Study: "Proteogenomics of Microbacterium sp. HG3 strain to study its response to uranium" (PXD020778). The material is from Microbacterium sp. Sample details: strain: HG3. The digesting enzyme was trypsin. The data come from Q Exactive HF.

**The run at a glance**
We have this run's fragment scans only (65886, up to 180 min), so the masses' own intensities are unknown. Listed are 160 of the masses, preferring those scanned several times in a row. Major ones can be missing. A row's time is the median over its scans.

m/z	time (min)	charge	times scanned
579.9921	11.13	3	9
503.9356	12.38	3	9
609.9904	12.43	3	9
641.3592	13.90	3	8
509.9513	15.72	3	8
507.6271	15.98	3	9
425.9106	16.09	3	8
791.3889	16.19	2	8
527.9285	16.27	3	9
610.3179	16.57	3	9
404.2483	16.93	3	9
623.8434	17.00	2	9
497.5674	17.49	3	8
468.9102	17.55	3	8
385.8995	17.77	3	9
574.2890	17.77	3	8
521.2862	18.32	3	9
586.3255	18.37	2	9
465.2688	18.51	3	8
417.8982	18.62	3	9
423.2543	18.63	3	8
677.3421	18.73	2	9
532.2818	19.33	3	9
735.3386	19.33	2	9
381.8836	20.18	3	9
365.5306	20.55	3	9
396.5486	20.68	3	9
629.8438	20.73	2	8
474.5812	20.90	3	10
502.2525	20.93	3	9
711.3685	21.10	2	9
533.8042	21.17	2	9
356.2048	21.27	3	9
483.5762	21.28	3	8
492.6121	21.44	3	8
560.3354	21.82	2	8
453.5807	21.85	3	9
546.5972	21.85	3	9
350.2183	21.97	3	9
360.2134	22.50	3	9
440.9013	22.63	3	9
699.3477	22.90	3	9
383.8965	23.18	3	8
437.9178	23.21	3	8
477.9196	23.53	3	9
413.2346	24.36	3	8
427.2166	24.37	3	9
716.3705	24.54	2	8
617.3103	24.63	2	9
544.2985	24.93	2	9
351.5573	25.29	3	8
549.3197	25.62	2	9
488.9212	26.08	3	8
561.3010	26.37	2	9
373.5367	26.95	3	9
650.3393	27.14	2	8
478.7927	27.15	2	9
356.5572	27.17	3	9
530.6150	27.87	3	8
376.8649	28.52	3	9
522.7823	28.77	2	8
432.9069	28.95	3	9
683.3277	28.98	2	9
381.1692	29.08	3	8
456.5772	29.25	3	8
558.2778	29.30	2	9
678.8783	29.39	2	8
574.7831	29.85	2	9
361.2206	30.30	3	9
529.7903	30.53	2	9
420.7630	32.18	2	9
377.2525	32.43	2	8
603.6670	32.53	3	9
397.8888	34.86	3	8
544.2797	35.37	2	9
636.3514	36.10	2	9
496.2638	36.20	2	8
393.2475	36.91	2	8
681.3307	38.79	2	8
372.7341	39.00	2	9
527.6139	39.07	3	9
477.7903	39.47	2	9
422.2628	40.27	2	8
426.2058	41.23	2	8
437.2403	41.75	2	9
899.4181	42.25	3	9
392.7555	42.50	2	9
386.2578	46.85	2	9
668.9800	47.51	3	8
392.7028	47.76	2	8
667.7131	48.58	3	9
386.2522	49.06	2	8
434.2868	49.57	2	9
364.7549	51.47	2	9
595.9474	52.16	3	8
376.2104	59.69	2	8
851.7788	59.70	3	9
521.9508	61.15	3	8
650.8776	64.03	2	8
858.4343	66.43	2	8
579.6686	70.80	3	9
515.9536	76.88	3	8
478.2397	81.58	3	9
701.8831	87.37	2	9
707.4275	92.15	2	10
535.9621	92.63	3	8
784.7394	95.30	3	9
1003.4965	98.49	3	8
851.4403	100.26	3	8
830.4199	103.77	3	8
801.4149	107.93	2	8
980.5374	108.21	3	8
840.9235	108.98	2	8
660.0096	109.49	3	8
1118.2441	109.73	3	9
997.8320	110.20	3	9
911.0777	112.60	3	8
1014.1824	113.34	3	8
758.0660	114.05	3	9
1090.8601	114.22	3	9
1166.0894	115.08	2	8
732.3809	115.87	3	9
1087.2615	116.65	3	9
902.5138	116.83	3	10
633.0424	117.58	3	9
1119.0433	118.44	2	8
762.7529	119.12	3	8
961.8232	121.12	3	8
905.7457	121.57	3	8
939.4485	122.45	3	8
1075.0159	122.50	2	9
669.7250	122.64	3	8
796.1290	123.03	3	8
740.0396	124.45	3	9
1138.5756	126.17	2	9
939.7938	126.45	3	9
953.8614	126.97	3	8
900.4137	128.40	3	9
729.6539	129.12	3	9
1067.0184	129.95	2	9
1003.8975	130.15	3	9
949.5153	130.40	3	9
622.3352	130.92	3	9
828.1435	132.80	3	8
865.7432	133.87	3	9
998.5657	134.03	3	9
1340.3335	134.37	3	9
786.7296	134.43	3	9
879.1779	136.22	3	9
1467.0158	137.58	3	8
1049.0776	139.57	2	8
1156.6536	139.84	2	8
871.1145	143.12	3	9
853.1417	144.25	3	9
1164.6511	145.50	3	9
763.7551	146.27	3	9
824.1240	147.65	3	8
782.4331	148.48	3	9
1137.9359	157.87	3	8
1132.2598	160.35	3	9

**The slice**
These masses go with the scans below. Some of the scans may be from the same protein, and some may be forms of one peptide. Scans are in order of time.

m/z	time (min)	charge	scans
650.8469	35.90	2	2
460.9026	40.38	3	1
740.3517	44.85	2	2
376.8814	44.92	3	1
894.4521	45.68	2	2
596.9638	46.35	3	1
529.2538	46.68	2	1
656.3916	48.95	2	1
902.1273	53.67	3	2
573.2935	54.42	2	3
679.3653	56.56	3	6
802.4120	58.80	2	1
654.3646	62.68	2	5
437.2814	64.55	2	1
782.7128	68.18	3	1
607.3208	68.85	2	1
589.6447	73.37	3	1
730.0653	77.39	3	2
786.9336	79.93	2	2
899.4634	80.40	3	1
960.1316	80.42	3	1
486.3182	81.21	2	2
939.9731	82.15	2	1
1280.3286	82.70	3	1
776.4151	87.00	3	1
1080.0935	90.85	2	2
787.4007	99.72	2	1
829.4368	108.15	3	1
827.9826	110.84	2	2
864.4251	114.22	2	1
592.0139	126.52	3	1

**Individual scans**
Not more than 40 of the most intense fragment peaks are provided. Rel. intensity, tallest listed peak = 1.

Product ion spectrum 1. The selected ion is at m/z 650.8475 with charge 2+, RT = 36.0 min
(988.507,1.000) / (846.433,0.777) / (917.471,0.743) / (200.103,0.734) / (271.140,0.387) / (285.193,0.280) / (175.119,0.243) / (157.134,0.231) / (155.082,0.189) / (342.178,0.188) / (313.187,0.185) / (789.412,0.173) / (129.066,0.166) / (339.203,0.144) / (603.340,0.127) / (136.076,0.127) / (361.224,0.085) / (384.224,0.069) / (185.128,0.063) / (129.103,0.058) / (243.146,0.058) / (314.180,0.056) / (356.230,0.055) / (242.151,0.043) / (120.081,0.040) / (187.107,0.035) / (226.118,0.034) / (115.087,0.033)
Peak labels:
mz,ion
175.119,y1 +R
789.412,y7
846.433,y8 +G
917.471,y9 +A
988.507,y10 +A
129.066,b2 +AG
200.103,b3 +A
313.187,b4 +I
384.224,b5 +A
285.193,a4
356.230,a5
157.134,internal-AI-CO
185.128,internal-AI
187.107,internal-SV
242.151,internal-GAI
Peptide candidates:
1. AGAIAAGGELESVR, 99%

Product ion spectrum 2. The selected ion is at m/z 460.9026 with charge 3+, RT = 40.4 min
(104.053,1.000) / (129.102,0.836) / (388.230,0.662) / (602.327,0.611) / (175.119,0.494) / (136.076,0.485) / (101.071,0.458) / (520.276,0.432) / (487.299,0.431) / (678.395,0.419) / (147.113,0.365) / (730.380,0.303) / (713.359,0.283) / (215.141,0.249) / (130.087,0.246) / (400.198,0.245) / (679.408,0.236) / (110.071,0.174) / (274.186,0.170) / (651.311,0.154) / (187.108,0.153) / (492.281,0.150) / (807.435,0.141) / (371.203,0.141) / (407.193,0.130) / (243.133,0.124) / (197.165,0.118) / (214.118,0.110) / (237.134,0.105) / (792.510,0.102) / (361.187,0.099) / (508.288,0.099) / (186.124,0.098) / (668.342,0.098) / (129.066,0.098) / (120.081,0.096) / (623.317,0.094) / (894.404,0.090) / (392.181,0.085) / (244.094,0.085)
Peak labels:
mz,ion
175.119,y1 +R
274.186,y2 +V
388.230,y3 +N
487.299,y4 +V
602.327,y5 +D
730.380,y6 +Q
407.193,b3 +KYD
520.276,b4 +L
651.311,b5 +M
894.404,b7 +QD
371.203,y3-NH3
713.359,y6-NH3
492.281,a4
186.124,internal-VN-CO
214.118,internal-VN
244.094,internal-QD
392.181,internal-YDL
101.071,Imm-Q
104.053,Imm-M
136.076,Imm-Y
Peptide candidates:
1. KYDLMQDVNVR, 99%
Source protein: NAD(P)-dependent oxidoreductase (NMQ05_16205, A0ACD4B5H1, Microbacterium maritypicum)

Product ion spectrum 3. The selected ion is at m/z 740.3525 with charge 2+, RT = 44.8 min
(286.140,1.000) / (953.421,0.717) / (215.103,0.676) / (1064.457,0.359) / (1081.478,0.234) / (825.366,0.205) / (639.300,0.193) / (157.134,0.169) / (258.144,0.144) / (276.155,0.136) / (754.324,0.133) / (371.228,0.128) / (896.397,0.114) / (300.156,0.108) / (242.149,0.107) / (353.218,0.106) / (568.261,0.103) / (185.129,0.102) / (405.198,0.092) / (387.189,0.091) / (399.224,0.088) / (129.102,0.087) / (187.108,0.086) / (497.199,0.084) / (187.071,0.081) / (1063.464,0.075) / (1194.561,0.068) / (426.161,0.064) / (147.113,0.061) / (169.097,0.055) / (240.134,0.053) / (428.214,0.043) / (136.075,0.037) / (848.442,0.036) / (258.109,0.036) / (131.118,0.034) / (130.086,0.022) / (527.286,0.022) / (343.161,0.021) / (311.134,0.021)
Peak labels:
mz,ion
147.113,y1 +K
276.155,y2 +E
405.198,y3 +E
568.261,y4 +Y
639.300,y5 +A
754.324,y6 +D
825.366,y7 +A
896.397,y8 +A
953.421,y9 +G
1081.478,y10 +Q
1194.561,y11 +L
215.103,b2 +VD
286.140,b3 +A
399.224,b4 +L
527.286,b5 +Q
129.102,y1-H2O
130.086,y1-NH3
387.189,y3-H2O
1063.464,y10-H2O
1064.457,y10-NH3
187.108,a2
258.144,a3
371.228,a4
157.134,internal-AL-CO
185.129,internal-AL
187.071,internal-DA
242.149,internal-LQ
258.109,internal-AAD
300.156,internal-DAL
428.214,internal-DALQ
136.075,Imm-Y
Peptide candidates:
1. VDALQGAADAYEEK, 99%

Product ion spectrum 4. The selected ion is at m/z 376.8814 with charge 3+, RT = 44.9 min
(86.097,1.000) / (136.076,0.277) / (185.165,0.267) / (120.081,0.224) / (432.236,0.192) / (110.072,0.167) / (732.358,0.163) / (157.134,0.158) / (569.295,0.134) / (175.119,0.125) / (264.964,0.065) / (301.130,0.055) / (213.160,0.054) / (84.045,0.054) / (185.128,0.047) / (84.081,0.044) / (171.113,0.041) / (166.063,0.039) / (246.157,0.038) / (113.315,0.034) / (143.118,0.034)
Peak labels:
mz,ion
175.119,y1 +R
246.157,y2 +A
432.236,y3 +W
569.295,y4 +H
732.358,y5 +Y
213.160,b2 +LV
185.165,a2
143.118,internal-VA-CO
157.134,internal-AL-CO
171.113,internal-VA
185.128,internal-AL
301.130,internal-YH
86.097,Imm-L/I
110.072,Imm-H
136.076,Imm-Y
Peptide candidates:
1. LVALYHWAR, 99%

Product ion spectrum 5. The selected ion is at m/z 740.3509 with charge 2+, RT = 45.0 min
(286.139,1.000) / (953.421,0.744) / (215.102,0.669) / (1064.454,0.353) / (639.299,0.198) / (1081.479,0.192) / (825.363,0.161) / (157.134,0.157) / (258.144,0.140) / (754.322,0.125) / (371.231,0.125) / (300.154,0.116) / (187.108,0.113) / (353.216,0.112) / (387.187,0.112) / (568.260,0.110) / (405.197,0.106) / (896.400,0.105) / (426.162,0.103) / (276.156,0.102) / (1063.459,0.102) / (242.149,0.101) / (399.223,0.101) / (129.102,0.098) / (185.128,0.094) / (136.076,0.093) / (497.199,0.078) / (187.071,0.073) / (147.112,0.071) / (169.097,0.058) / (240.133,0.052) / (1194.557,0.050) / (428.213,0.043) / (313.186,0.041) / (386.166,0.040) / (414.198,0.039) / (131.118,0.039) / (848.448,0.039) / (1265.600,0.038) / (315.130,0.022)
Same precursor as scan 3 and at about the same time. Recurring here: that scan's y4, y5, y6, y7, y8, y9, y10 and y11.
Peak labels:
mz,ion
147.112,y1 +K
276.156,y2 +E
405.197,y3 +E
568.260,y4 +Y
639.299,y5 +A
754.322,y6 +D
825.363,y7 +A
896.400,y8 +A
953.421,y9 +G
1081.479,y10 +Q
1194.557,y11 +L
1265.600,y12 +A
215.102,b2 +VD
286.139,b3 +A
399.223,b4 +L
129.102,y1-H2O
387.187,y3-H2O
1063.459,y10-H2O
1064.454,y10-NH3
187.108,a2
258.144,a3
371.231,a4
157.134,internal-AL-CO
185.128,internal-AL
187.071,internal-DA
242.149,internal-LQ
300.154,internal-DAL
313.186,internal-ALQ
315.130,internal-GAAD
428.213,internal-DALQ
136.076,Imm-Y
Peptide candidates:
1. VDALQGAADAYEEK, 99%

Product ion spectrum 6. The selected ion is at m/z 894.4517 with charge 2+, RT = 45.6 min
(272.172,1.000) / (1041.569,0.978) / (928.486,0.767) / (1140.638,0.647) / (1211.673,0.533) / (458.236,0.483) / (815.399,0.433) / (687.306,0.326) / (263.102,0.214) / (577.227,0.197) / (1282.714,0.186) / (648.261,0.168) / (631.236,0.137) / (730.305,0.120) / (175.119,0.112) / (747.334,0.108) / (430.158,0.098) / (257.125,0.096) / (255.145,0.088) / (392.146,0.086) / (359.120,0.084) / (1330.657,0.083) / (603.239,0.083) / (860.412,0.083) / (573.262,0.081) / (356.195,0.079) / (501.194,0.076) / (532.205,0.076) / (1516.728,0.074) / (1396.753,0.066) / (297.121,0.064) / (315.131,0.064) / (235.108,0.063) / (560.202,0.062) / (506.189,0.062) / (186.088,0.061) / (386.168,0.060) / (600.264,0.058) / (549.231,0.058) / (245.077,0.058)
Peak labels:
mz,ion
175.119,y1 +R
272.172,y2 +P
458.236,y4 +GE
573.262,y5 +D
687.306,y6 +N
815.399,y7 +K
928.486,y8 +L
1041.569,y9 +I
1140.638,y10 +V
1211.673,y11 +A
1282.714,y12 +A
1396.753,y13 +N
263.102,b2 +FD
392.146,b3 +E
506.189,b4 +N
577.227,b5 +A
648.261,b6 +A
747.334,b7 +V
860.412,b8 +I
1330.657,b12
1516.728,b14 +GE
255.145,y2-NH3
560.202,b5-NH3
631.236,b6-NH3
730.305,b7-NH3
235.108,a2
549.231,a5
186.088,internal-NA
245.077,internal-DE
257.125,internal-NAA
297.121,internal-ENA-H2O
315.131,internal-ENA
356.195,internal-NAAV
359.120,internal-DEN
386.168,internal-ENAA
430.158,internal-DENA
Peptide candidates:
1. FDENAAVILKNDGEPR, 99%
Source protein: 50S ribosomal protein L14 (rplN, A0ACD4B3V3, Microbacterium maritypicum)

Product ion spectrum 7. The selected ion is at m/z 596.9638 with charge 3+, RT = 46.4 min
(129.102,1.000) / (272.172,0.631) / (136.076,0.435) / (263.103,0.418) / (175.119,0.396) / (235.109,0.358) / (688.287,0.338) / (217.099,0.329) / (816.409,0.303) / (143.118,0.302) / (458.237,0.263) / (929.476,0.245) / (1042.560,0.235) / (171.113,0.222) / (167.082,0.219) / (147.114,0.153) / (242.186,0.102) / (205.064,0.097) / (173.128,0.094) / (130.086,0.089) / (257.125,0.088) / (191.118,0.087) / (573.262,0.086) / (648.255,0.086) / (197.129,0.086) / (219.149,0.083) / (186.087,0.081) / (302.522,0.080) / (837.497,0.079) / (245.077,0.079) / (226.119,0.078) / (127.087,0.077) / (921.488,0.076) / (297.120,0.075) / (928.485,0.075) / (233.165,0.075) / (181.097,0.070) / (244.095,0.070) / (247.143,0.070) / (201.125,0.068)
Against scan 6, this peptide measures about 0.98 Da heavier. The peaks in common include scan 6's b2, b6, y1, y2, y4 and y5. Shifted by that mass: scan 6's y6 to 688.287, y8 to 929.476, y9 to 1042.560.
Peak labels:
mz,ion
175.119,y1 +R
272.172,y2 +P
458.237,y4 +GE
573.262,y5 +D
688.287,y6 +N[+0.9840]
929.476,y8 +LK
1042.560,y9 +I
263.103,b2 +FD
648.255,b6
235.109,a2
257.125,internal-NAA
Peptide candidates:
1. FDENAAVILKN[+0.9840]DGEPR, 99%
Source protein: 50S ribosomal protein L14 (rplN, A0ACD4B3V3, Microbacterium maritypicum)

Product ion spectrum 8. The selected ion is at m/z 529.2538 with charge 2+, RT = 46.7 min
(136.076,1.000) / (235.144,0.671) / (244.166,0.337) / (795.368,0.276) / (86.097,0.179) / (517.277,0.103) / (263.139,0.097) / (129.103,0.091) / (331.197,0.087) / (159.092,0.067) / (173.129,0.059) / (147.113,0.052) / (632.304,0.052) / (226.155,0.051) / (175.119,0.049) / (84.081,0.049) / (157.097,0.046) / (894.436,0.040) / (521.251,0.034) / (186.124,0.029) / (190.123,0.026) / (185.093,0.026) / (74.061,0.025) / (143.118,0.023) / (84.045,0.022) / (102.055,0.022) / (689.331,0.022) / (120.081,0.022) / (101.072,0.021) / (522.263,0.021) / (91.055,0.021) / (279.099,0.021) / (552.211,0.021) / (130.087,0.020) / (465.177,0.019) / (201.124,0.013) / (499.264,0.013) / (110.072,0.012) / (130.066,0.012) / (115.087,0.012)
Peak labels:
mz,ion
147.113,y1 +K
244.166,y2 +P
331.197,y3 +S
517.277,y4 +W
632.304,y5 +D
795.368,y6 +Y
894.436,y7 +V
263.139,b2 +YV
129.103,y1-H2O
130.087,y1-NH3
226.155,y2-H2O
499.264,y4-H2O
235.144,a2
157.097,internal-SP-CO
185.093,internal-SP
279.099,internal-YD
465.177,internal-YDW
552.211,internal-YDWS
84.081,Imm-K-NH3
136.076,Imm-Y
159.092,Imm-W
Peptide candidates:
1. YVYDWSPK, 99%
Source protein: L,D-transpeptidase (PWF71_04850, A0AAJ5VD39, Microbacterium maritypicum)

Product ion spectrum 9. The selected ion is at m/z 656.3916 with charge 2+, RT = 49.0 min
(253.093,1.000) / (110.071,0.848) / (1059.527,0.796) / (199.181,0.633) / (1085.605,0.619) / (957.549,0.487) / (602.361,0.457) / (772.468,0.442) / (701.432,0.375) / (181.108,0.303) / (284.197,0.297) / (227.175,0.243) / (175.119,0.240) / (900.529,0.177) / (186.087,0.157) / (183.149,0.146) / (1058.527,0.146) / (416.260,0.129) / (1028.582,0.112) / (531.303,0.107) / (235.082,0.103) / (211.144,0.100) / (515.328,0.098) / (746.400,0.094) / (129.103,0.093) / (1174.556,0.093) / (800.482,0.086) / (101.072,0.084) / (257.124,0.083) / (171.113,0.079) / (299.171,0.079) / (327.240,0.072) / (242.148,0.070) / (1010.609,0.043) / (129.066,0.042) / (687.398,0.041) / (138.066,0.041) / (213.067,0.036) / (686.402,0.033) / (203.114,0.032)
Peak labels:
mz,ion
175.119,y1 +R
416.260,y4 +AAV
515.328,y5 +V
602.361,y6 +S
701.432,y7 +V
772.468,y8 +A
900.529,y9 +Q
957.549,y10 +G
1028.582,y11 +A
1085.605,y12 +G
227.175,b2 +LL
284.197,b3 +G
199.181,a2
129.066,internal-GA
171.113,internal-LG
186.087,internal-GQ
242.148,internal-LGA
257.124,internal-AGQ
299.171,internal-QAV
101.072,Imm-Q
Peptide candidates:
1. LLGAGQAVSVAAVR, 99%

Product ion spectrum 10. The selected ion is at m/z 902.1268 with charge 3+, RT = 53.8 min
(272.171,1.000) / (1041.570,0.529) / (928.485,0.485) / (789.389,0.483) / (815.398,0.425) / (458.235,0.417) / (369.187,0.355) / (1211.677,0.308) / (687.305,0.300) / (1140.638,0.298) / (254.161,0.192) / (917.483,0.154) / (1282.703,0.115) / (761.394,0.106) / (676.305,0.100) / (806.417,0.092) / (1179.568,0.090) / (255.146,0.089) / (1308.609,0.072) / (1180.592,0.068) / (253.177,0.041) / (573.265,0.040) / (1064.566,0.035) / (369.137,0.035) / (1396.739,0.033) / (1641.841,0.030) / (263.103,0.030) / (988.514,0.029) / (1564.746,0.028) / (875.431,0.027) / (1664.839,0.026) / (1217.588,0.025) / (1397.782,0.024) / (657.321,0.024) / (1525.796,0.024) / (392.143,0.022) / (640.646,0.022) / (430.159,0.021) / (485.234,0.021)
Compared with scan 6, the neutral mass is about 916.47 Da heavier. Shared peaks include that scan's y6, y7, y8, y9, y10, y11, y12 and y13. Shifted by that mass: that scan's b2 to 1179.568 (b10 here), b3 to 1308.609 (b11 here), b6 to 1564.746 (b14 here).
Peak labels:
mz,ion
272.171,y2 +PR
458.235,y4 +GE
573.265,y5 +D
687.305,y6 +N
815.398,y7 +K
928.485,y8 +L
1041.570,y9 +I
1140.638,y10 +V
1211.677,y11 +A
1282.703,y12 +A
1396.739,y13 +N
1525.796,y14 +E
254.161,b2 +RP
369.187,b3 +D
676.305,b6 +GSY
789.389,b7 +I
917.483,b8 +K
1064.566,b9 +F
1179.568,b10 +D
1308.609,b11 +E
1564.746,b14 +NAA
255.146,y2-NH3
1217.588,y22-NH3^2
761.394,a7
263.103,internal-FD
392.143,internal-FDE
430.159,internal-DENA
Peptide candidates:
1. RPDGSYIKFDENAAVILKNDGEPR, 99%
Source protein: 50S ribosomal protein L14 (rplN, A0ACD4B3V3, Microbacterium maritypicum)

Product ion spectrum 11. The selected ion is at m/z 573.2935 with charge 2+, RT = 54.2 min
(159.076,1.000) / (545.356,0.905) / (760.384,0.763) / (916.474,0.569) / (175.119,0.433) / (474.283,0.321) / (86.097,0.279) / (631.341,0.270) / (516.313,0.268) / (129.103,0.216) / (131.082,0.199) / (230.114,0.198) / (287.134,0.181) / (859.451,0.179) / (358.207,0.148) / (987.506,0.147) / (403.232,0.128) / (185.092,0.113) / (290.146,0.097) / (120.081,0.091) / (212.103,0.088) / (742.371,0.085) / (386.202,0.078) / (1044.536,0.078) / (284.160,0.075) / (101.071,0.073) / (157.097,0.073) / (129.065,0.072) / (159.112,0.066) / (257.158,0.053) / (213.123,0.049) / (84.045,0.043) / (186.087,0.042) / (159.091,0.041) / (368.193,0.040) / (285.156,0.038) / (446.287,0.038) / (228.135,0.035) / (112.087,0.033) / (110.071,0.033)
Peak labels:
mz,ion
175.119,y1 +R
290.146,y2 +D
403.232,y3 +L
516.313,y4 +L
631.341,y5 +D
760.384,y6 +E
859.451,y7 +V
916.474,y8 +G
987.506,y9 +A
1044.536,y10 +G
159.076,b2 +TG
230.114,b3 +A
287.134,b4 +G
386.202,b5 +V
742.371,y6-H2O
212.103,b3-H2O
368.193,b5-H2O
131.082,a2
358.207,a5
101.071,internal-GA-CO
129.065,internal-GA
129.103,internal-GV-CO
157.097,internal-GV
186.087,internal-GAG
228.135,internal-AGV
285.156,internal-GAGV
84.045,Imm-E-H2O
86.097,Imm-L/I
112.087,Imm-R-NH3
Peptide candidates:
1. TGAGVEDLLDR, 99%

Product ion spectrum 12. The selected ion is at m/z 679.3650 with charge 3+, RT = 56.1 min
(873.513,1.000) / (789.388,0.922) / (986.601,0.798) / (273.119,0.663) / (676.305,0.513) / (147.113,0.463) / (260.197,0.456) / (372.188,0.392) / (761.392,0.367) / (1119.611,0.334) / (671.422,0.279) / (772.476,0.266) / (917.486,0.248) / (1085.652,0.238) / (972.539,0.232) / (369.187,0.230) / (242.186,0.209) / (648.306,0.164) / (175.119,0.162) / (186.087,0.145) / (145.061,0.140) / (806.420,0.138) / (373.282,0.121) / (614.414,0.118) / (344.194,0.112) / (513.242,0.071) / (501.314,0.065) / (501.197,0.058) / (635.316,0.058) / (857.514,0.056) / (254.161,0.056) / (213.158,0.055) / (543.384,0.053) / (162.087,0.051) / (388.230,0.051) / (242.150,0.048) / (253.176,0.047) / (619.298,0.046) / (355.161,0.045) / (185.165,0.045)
Against scan 10, this peptide measures about 668.29 Da lighter. Recurring here: that scan's b2, b3, b6, b7 and b8. Shifted by that mass: that scan's y7 to 147.113 (y1 here), y8 to 260.197 (y2 here), y9 to 373.282 (y3 here), y11 to 543.384 (y5 here), y12 to 614.414 (y6 here).
Peak labels:
mz,ion
147.113,y1 +K
260.197,y2 +L
373.282,y3 +I
543.384,y5 +AV
614.414,y6 +A
857.514,y8 +EN
972.539,y9 +D
1119.611,y10 +F
254.161,b2 +RP
369.187,b3 +D
513.242,b5 +GS
676.305,b6 +Y
789.388,b7 +I
917.486,b8 +K
242.186,y2-H2O
648.306,a6
761.392,a7
145.061,internal-GS
185.165,internal-VI-CO
186.087,internal-NA
213.158,internal-VI
242.150,internal-AAV
Peptide candidates:
1. RPDGSYIKFDENAAVILK, 99%
Source protein: 50S ribosomal protein L14 (rplN, A0ACD4B3V3, Microbacterium maritypicum)

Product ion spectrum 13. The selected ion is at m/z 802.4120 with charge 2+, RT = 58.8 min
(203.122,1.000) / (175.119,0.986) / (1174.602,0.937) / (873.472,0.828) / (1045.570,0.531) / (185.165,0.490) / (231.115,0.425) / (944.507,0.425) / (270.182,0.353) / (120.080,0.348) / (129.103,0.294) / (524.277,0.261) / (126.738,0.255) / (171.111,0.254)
Peak labels:
mz,ion
175.119,y1 +R
873.472,y8
944.507,y9 +A
1045.570,y10 +T
1174.602,y11 +E
231.115,b2 +MV
203.122,a2
171.111,internal-VA
Peptide candidates:
1. MVAQETAGSVDNLLR, 90%

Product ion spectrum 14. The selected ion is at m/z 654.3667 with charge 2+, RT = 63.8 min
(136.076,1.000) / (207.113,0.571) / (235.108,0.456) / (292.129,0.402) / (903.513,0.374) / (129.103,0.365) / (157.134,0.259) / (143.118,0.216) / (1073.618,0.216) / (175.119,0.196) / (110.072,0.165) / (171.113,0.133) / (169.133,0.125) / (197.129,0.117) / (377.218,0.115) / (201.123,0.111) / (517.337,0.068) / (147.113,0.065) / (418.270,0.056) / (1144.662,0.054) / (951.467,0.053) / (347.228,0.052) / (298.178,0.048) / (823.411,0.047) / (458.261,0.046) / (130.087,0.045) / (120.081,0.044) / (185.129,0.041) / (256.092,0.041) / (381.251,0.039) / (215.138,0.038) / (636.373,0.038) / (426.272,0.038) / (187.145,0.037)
Peak labels:
mz,ion
147.113,y1 +K
347.228,y3 +TV
418.270,y4 +A
517.337,y5 +V
903.513,y9
1073.618,y11 +GL
1144.662,y12 +A
235.108,b2 +YA
292.129,b3 +G
129.103,y1-H2O
130.087,y1-NH3
207.113,a2
143.118,internal-GL-CO
171.113,internal-GL
187.145,internal-TI-CO
197.129,internal-TI-H2O
201.123,internal-TV
215.138,internal-TI
136.076,Imm-Y
Peptide candidates:
1. YAGLGDTIVATVK, 99%
Source protein: 50S ribosomal protein L14 (rplN, A0ACD4B3V3, Microbacterium maritypicum)

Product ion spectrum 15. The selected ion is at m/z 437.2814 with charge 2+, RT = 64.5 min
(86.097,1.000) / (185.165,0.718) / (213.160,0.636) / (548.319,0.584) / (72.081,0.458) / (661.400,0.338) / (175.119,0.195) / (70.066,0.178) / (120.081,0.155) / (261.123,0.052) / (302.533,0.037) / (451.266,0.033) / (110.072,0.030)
Peak labels:
mz,ion
175.119,y1 +R
451.266,y3 +YL
548.319,y4 +P
661.400,y5 +L
213.160,b2 +VL
185.165,a2
261.123,internal-PY
70.066,Imm-P
72.081,Imm-V
86.097,Imm-L/I
Peptide candidates:
1. VLLPYLR, 95%
Source protein: Uncharacterized protein (NMQ05_14275, A0ACD4B3S5, Microbacterium maritypicum)

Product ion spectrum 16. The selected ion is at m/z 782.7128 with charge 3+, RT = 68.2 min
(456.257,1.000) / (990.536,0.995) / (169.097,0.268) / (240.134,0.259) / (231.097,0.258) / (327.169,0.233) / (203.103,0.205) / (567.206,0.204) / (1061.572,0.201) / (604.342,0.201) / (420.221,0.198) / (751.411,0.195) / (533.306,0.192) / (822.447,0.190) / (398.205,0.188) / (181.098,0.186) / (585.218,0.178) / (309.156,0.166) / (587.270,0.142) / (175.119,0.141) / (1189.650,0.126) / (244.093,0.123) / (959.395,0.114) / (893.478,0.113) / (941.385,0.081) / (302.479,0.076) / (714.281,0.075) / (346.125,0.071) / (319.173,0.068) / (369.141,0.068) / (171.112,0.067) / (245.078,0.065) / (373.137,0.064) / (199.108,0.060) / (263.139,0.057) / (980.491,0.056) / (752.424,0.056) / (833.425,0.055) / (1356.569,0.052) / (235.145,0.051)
Peak labels:
mz,ion
175.119,y1 +R
319.173,y3 +SG
420.221,y4 +T
533.306,y5 +L
604.342,y6 +A
751.411,y7 +F
822.447,y8 +A
893.478,y9 +A
990.536,y10 +P
1061.572,y11 +A
231.097,b2 +TE
346.125,b3 +D
587.270,b5 +QL
959.395,b8 +DEQ
941.385,b8-H2O
203.103,a2
169.097,internal-AP
171.112,internal-PT-CO
181.098,internal-PT-H2O
199.108,internal-PT
240.134,internal-APA
244.093,internal-DQ
245.078,internal-ED
309.156,internal-QPT-H2O
327.169,internal-QPT
373.137,internal-EDQ
398.205,internal-PTQA
Peptide candidates:
1. TEDQLDEQPTQAPAAFALTSGR, 99%

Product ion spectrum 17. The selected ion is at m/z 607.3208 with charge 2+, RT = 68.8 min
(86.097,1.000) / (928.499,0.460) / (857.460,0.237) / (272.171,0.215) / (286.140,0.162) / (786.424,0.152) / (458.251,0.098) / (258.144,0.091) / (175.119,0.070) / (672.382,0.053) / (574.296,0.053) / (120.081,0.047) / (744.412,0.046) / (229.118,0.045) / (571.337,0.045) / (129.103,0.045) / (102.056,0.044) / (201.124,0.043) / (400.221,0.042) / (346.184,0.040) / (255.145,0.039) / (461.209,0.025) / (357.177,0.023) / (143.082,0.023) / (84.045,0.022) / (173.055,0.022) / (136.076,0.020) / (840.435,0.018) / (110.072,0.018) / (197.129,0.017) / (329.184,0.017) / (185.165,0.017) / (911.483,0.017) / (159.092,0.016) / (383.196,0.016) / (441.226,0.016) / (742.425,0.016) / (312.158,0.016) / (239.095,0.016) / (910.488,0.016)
Peak labels:
mz,ion
175.119,y1 +R
272.171,y2 +P
458.251,y3 +W
571.337,y4 +L
672.382,y5 +T
786.424,y6 +N
857.460,y7 +A
928.499,y8 +A
173.055,b2 +DG
286.140,b3 +I
357.177,b4 +A
255.145,y2-NH3
441.226,y3-NH3
840.435,y7-NH3
910.488,y8-H2O
258.144,a3
329.184,a4
143.082,internal-AA
400.221,internal-ANTL
86.097,Imm-L/I
159.092,Imm-W
Peptide candidates:
1. DGIAANTLWPR, 99%
Source protein: NAD(P)-dependent oxidoreductase (NMQ05_16205, A0ACD4B5H1, Microbacterium maritypicum)

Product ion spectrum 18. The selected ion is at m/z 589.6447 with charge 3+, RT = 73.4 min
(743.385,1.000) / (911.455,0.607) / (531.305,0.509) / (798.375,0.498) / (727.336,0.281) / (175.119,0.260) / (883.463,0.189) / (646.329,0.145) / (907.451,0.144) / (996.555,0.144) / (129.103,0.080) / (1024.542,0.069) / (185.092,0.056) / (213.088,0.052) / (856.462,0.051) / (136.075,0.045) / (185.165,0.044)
Peak labels:
mz,ion
175.119,y1 +R
531.305,y4 +GWL
646.329,y5 +D
743.385,y6 +P
856.462,y7 +L
727.336,b7
798.375,b8 +A
911.455,b9 +L
1024.542,b10 +L
883.463,a9
185.092,internal-PD-CO
213.088,internal-PD
Peptide candidates:
1. RPGETADALLPDGWLR, 90%
Source protein: Long-chain-fatty-acid--CoA ligase (NMQ05_04965, A0ACD4B8N6, Microbacterium maritypicum)

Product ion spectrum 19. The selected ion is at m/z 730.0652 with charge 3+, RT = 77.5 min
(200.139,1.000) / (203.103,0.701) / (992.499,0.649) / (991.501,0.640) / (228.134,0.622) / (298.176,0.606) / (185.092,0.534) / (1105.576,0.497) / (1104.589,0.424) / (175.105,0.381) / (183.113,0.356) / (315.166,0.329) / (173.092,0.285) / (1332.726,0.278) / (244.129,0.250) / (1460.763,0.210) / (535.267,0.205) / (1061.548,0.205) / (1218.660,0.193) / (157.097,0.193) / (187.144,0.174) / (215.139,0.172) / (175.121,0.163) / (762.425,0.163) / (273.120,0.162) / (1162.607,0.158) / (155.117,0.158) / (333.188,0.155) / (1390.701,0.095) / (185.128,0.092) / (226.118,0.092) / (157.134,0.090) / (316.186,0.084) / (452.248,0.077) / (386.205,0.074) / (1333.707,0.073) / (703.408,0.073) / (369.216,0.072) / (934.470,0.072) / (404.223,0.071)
Peak labels:
mz,ion
175.121,y1 +R
333.188,y3 +AS
404.223,y4 +A
535.267,y5 +M
762.425,y7 +KV
934.470,y9 +GD
991.501,y10 +G
1104.589,y11 +L
203.103,b2 +TT
316.186,b3 +I
185.092,b2-H2O
298.176,b3-H2O
369.216,b4-H2O
175.105,a2
226.118,internal-ATA-H2O
228.134,internal-LGG
244.129,internal-ATA
315.166,internal-ATAA
992.499,y10 isotope
Peptide candidates:
1. TTIATAAVQNLLGGDKVMAASR, 90%
Source protein: NAD(P)-dependent oxidoreductase (NMQ05_16205, A0ACD4B5H1, Microbacterium maritypicum)

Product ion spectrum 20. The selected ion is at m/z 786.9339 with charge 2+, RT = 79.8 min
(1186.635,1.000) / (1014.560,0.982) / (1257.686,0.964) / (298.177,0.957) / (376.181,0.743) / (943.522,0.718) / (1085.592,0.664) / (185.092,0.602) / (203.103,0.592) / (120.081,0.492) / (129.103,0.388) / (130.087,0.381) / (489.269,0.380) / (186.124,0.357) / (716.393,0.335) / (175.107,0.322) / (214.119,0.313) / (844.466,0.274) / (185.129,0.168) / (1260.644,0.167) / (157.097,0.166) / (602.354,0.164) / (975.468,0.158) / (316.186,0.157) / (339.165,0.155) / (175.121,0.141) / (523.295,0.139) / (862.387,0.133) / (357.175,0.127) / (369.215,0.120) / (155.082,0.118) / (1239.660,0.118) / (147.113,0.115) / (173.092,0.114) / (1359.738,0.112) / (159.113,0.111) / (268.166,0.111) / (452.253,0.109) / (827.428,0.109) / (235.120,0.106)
Relative to scan 19, this peptide measures about 615.32 Da lighter. The peaks in common include scan 19's b2 and b3. Shifted by that mass: that scan's y10 to 376.181 (y4 here), y11 to 489.269 (y5 here).
Peak labels:
mz,ion
147.113,y1 +K
376.181,y4 +GGD
489.269,y5 +L
602.354,y6 +L
716.393,y7 +N
844.466,y8 +Q
943.522,y9 +V
1014.560,y10 +A
1085.592,y11 +A
1186.635,y12 +T
1257.686,y13 +A
203.103,b2 +TT
316.186,b3 +I
129.103,y1-H2O
130.087,y1-NH3
827.428,y8-NH3
1239.660,y13-H2O
185.092,b2-H2O
298.177,b3-H2O
369.215,b4-H2O
175.107,a2
155.082,internal-AT-H2O
173.092,internal-AT
185.129,internal-IA
Peptide candidates:
1. TTIATAAVQNLLGGDK, 99%
Source protein: NAD(P)-dependent oxidoreductase (NMQ05_16205, A0ACD4B5H1, Microbacterium maritypicum)

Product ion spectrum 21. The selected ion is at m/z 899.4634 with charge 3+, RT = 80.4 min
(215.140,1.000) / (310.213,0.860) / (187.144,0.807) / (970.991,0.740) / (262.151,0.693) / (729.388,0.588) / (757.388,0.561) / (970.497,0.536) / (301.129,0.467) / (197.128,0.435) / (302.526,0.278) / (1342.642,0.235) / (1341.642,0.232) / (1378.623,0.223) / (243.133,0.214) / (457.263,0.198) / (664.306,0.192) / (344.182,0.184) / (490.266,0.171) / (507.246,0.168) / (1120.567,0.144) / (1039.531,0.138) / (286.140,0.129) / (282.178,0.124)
Peak labels:
mz,ion
262.151,y2 +SR
970.497,y17^2
1120.567,y19^2 +YH
215.140,b2 +IT
457.263,b4 +LE
757.388,b6 +YH
197.128,b2-H2O
310.213,b3-H2O
187.144,a2
243.133,internal-LE
301.129,internal-YH
344.182,internal-TLE
507.246,internal-TLEY
970.991,y17^2 isotope
Peptide candidates:
1. ITLEYHPIAILDRFSQGTEYSSR, 60%
2. something unlisted, 40%

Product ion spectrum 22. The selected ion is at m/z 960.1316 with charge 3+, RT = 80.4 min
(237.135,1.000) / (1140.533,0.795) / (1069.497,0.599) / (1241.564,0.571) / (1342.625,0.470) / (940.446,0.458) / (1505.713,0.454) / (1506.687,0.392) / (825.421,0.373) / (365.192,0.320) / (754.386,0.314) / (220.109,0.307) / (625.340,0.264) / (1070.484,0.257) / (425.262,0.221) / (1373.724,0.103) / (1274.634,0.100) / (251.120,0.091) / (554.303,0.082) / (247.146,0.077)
Peak labels:
mz,ion
425.262,y3 +HLR
554.303,y4 +E
625.340,y5 +A
825.421,y7 +AE
940.446,y8 +D
1069.497,y9 +E
1140.533,y10 +A
1241.564,y11 +T
1342.625,y12 +T
1505.713,y13 +Y
237.135,b2 +VH
365.192,b3 +Q
754.386,b6 +FNK
1274.634,b10
1373.724,b11 +V
247.146,internal-FV
Peptide candidates:
1. VHQFNKLEMFVYTTAEDAEAEHLR, 99%

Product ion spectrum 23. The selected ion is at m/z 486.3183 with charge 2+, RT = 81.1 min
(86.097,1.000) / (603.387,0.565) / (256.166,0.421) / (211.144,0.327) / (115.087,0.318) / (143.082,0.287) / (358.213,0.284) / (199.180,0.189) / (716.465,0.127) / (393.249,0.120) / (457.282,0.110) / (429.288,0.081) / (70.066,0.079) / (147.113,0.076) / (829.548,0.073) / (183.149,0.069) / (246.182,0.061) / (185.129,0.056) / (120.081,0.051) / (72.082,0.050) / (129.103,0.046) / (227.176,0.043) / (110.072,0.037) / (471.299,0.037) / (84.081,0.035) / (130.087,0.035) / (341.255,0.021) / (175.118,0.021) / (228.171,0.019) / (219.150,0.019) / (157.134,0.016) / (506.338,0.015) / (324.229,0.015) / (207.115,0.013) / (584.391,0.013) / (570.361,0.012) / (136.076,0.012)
Peak labels:
mz,ion
147.113,y1 +K
246.182,y2 +V
393.249,y3 +F
506.338,y4 +L
603.387,y5 +P
716.465,y6 +I
829.548,y7 +L
143.082,b2 +AA
256.166,b3 +L
129.103,y1-H2O
130.087,y1-NH3
115.087,a2
228.171,a3
157.134,internal-AL-CO
183.149,internal-IP-CO
185.129,internal-AL
199.180,internal-LI-CO
211.144,internal-IP
227.176,internal-LI
324.229,internal-LIP
358.213,internal-PLF
457.282,internal-PLFV
471.299,internal-IPLF
70.066,Imm-P
72.082,Imm-V
84.081,Imm-K-NH3
86.097,Imm-L/I
120.081,Imm-F
Peptide candidates:
1. AALIPLFVK, 99%
Source protein: Membrane protein insertase YidC (yidC, A0AAD3ZX60, Microbacterium maritypicum)

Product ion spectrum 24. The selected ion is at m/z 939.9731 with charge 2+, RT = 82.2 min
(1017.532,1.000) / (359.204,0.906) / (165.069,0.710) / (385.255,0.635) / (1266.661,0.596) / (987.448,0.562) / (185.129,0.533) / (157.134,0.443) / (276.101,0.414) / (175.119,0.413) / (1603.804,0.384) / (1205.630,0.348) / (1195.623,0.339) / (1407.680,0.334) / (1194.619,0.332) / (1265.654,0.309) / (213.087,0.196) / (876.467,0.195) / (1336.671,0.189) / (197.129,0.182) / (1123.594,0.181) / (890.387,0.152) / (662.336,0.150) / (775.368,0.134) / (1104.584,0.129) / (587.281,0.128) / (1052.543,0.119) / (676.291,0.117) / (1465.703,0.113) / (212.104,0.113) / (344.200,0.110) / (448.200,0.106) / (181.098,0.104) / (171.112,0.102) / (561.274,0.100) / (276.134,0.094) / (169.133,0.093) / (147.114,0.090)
Peak labels:
mz,ion
147.114,y1 +K
448.200,y4 +DGE
662.336,y6 +TI
876.467,y8 +TL
1104.584,y10 +DI
1205.630,y11 +T
1336.671,y12 +M
1465.703,y13 +E
185.129,b2 +AL
775.368,b8
890.387,b9 +D
1603.804,b16
157.134,a2
Peptide candidates:
1. ALAGTEMTDITLTIDGEK, 99%

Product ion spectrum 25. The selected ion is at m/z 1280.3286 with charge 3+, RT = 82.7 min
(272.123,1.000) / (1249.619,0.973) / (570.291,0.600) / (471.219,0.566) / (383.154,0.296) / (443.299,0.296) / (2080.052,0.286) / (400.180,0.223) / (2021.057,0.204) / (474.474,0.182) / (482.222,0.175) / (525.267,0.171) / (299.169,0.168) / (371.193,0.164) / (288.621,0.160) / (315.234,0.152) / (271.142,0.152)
Peak labels:
mz,ion
443.299,y4
1249.619,y11
271.142,b3 +AQA
400.180,b4 +E
471.219,b5 +A
570.291,b6 +V
383.154,b4-NH3
272.123,internal-AEA
299.169,internal-AIGG
371.193,internal-AEAV
525.267,internal-PVADAA
Peptide candidates:
1. AQAEAVPASAPVADAAGPAIGGGLDALFVPHDENVDAKPK as its M+2 isotope, 60%
2. something unlisted, 40%

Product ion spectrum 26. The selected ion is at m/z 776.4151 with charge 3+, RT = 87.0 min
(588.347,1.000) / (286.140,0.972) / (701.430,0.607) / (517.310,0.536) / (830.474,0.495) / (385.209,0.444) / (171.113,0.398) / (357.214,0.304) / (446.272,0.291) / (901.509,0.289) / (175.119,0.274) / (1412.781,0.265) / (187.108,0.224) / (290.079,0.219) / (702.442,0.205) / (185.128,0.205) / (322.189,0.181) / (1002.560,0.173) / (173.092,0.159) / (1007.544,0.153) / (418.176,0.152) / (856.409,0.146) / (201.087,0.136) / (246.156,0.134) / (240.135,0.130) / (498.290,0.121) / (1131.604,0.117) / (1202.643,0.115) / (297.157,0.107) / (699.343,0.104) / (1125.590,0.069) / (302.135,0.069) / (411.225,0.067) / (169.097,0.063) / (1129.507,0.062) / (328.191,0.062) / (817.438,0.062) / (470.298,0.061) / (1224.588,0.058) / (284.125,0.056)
Peak labels:
mz,ion
175.119,y1 +R
246.156,y2 +A
446.272,y4 +TV
517.310,y5 +A
588.347,y6 +A
701.430,y7 +I
830.474,y8 +E
901.509,y9 +A
1002.560,y10 +T
1131.604,y11 +E
1202.643,y12 +A
1412.781,y14 +PL
171.113,b2 +GL
286.140,b3 +D
385.209,b4 +V
498.290,b5 +I
1125.590,b10
357.214,a4
470.298,a5
173.092,internal-TA
185.128,internal-LA
201.087,internal-AE
284.125,internal-AET-H2O
290.079,internal-C[+57.0215]E
302.135,internal-AET
411.225,internal-PLAE
418.176,internal-C[+57.0215]EK
Peptide candidates:
1. GLDVIC[+57.0215]EKPLAETAEIAATVAR, 99%

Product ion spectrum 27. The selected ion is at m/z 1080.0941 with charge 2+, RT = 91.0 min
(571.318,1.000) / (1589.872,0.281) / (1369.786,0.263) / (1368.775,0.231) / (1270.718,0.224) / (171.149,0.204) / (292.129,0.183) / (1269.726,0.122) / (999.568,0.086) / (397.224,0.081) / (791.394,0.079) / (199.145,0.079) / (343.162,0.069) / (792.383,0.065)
Against scan 14, the neutral mass is about 851.45 Da heavier. Shared peaks include that scan's b3. Shifted by that mass: scan 14's y4 to 1269.726 (y13 here), y5 to 1368.775 (y14 here).
Peak labels:
mz,ion
571.318,y6
1269.726,y13
1368.775,y14 +V
292.129,b3 +YAG
791.394,b8
343.162,internal-GLGD
1369.786,y14 isotope
Peptide candidates:
1. YAGLGDTIVATVKDAIPGGNVK, 60%
2. something unlisted, 40%
Source protein: 50S ribosomal protein L14 (rplN, A0ACD4B3V3, Microbacterium maritypicum), if the peptide is right

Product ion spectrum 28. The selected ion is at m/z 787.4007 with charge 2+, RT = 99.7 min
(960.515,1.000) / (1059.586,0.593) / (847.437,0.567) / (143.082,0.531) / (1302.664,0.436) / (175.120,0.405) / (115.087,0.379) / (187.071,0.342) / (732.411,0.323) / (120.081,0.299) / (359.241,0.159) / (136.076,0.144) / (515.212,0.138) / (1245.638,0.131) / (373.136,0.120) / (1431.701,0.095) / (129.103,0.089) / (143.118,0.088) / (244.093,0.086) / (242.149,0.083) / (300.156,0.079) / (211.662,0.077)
Peak labels:
mz,ion
175.120,y1 +R
359.241,y3 +AL
732.411,y6 +LME
847.437,y7 +D
960.515,y8 +I
1059.586,y9 +V
1245.638,y11 +GE
1302.664,y12 +G
1431.701,y13 +E
143.082,b2 +AA
515.212,b6
115.087,a2
187.071,internal-EG
244.093,internal-EGG
373.136,internal-EGGE
Peptide candidates:
1. AAEGGEVIDLMEALR, 99%
Source protein: Non-homologous end joining protein Ku (ku, A0A4Y4B3F3, Microbacterium maritypicum)

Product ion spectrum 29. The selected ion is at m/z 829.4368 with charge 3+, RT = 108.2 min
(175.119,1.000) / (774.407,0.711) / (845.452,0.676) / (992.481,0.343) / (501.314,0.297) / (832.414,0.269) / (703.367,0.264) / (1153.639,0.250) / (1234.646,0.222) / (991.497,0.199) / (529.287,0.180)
Peak labels:
mz,ion
175.119,y1 +R
501.314,y4 +NVL
703.367,y6 +SD
774.407,y7 +A
845.452,y8 +A
992.481,y9 +M[+15.9949]
1153.639,b12
Peptide candidates:
1. AGLLHAYLSGLGVEIM[+15.9949]AASDNVLR, 90%
Source protein: mannose-6-phosphate isomerase (manA, A0AAD3X4H6, Microbacterium maritypicum)

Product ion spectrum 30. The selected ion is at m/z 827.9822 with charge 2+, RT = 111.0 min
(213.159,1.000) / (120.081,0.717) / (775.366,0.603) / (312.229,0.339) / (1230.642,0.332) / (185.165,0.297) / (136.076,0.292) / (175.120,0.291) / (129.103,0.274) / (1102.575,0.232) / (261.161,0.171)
Peak labels:
mz,ion
175.120,y1 +R
775.366,y6
1102.575,y9 +TLL
1230.642,y10 +Q
213.159,b2 +VL
312.229,b3 +V
185.165,a2
Peptide candidates:
1. VLVLQTLLWADEVR, 90%
Source protein: Non-homologous end joining protein Ku (ku, A0A4Y4B3F3, Microbacterium maritypicum)

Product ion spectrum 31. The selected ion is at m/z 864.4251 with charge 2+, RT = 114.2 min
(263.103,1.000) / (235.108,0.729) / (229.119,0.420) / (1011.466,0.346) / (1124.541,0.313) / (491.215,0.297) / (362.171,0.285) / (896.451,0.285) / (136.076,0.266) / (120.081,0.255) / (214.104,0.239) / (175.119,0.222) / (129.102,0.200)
Peak labels:
mz,ion
1011.466,y9
1124.541,y10 +L
263.103,b2 +DF
362.171,b3 +V
491.215,b4 +E
129.102,y1-H2O
235.108,a2
229.119,internal-VE
120.081,Imm-F
136.076,Imm-Y
Peptide candidates:
1. DFVELLDSGVYDDLK, 90%
Source protein: Rhodanese-related sulfurtransferase (NMQ05_14035, A0ACD4B3K4, Microbacterium maritypicum)

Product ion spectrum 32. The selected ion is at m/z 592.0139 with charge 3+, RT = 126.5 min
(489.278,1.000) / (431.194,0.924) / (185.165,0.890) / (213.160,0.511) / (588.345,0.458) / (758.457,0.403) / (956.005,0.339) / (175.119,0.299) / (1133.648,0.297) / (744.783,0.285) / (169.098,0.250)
Peak labels:
mz,ion
175.119,y1 +R
489.278,y5
588.345,y6 +V
758.457,y8 +GL
1133.648,y11 +FDL
213.160,b2 +LV
185.165,a2
169.098,internal-PA
431.194,internal-PAFD
Peptide candidates:
1. LVLFPAFDLGLVTAAAR, 90%
Source protein: Long-chain-fatty-acid--CoA ligase (NMQ05_04965, A0ACD4B8N6, Microbacterium maritypicum)

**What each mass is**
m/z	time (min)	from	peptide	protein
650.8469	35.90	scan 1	AGAIAAGGELESVR	-
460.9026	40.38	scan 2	KYDLMQDVNVR	NAD(P)-dependent oxidoreductase (A0ACD4B5H1)
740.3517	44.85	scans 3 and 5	VDALQGAADAYEEK	-
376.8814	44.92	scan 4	LVALYHWAR	-
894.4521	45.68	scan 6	FDENAAVILKNDGEPR	rplN
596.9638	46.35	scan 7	FDENAAVILKN[+0.9840]DGEPR	rplN
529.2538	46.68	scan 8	YVYDWSPK	L,D-transpeptidase (A0AAJ5VD39)
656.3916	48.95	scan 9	LLGAGQAVSVAAVR	-
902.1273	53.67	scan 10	RPDGSYIKFDENAAVILKNDGEPR	rplN
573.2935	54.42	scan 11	TGAGVEDLLDR	-
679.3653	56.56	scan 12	RPDGSYIKFDENAAVILK	rplN
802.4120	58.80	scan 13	MVAQETAGSVDNLLR	-
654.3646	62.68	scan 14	YAGLGDTIVATVK	rplN
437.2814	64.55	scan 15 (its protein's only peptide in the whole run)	VLLPYLR	Uncharacterized protein (A0ACD4B3S5) (rests on one peptide)
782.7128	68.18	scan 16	TEDQLDEQPTQAPAAFALTSGR	-
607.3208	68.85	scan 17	DGIAANTLWPR	NAD(P)-dependent oxidoreductase (A0ACD4B5H1)
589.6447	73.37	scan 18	RPGETADALLPDGWLR	Long-chain-fatty-acid--CoA ligase (A0ACD4B8N6)
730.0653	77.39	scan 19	TTIATAAVQNLLGGDKVMAASR	NAD(P)-dependent oxidoreductase (A0ACD4B5H1)
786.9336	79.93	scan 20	TTIATAAVQNLLGGDK	NAD(P)-dependent oxidoreductase (A0ACD4B5H1)
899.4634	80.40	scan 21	ITLEYHPIAILDRFSQGTEYSSR (uncertain)	-
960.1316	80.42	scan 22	VHQFNKLEMFVYTTAEDAEAEHLR	-
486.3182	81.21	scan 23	AALIPLFVK	yidC
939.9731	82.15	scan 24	ALAGTEMTDITLTIDGEK	-
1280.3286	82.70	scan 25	AQAEAVPASAPVADAAGPAIGGGLDALFVPHDENVDAKPK as its M+2 isotope (uncertain)	-
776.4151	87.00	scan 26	GLDVIC[+57.0215]EKPLAETAEIAATVAR	-
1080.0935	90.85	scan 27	YAGLGDTIVATVKDAIPGGNVK (uncertain)	rplN, if the peptide is right
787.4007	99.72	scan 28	AAEGGEVIDLMEALR	Non-homologous end joining protein Ku (A0A4Y4B3F3)
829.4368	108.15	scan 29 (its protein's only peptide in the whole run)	AGLLHAYLSGLGVEIM[+15.9949]AASDNVLR	manA (rests on one peptide)
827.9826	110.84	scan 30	VLVLQTLLWADEVR	Non-homologous end joining protein Ku (A0A4Y4B3F3)
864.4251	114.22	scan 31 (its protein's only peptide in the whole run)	DFVELLDSGVYDDLK	Rhodanese-related sulfurtransferase (A0ACD4B3K4) (rests on one peptide)
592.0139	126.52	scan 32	LVLFPAFDLGLVTAAAR	Long-chain-fatty-acid--CoA ligase (A0ACD4B8N6)

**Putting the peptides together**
- Scans 2, 17, 19 and 20: 4 peptides of NAD(P)-dependent oxidoreductase (NMQ05_16205, A0ACD4B5H1, Microbacterium maritypicum). These scans cover residues 112-122 and 184-216 of its 276 residues.
- Scans 6, 7, 10, 12 and 14: 4 peptides of 50S ribosomal protein L14 (rplN, A0ACD4B3V3, Microbacterium maritypicum). These scans cover residues 32-44 and 71-94 of its 122 residues. Scan 27 may belong here too.
- Scans 18 and 32: 2 peptides of Long-chain-fatty-acid--CoA ligase (NMQ05_04965, A0ACD4B8N6, Microbacterium maritypicum). These scans cover residues 285-301 and 428-443 of its 566 residues.
- Scans 28 and 30: 2 peptides of Non-homologous end joining protein Ku (ku, A0A4Y4B3F3, Microbacterium maritypicum). These scans cover residues 161-174 and 245-259 of its 274 residues.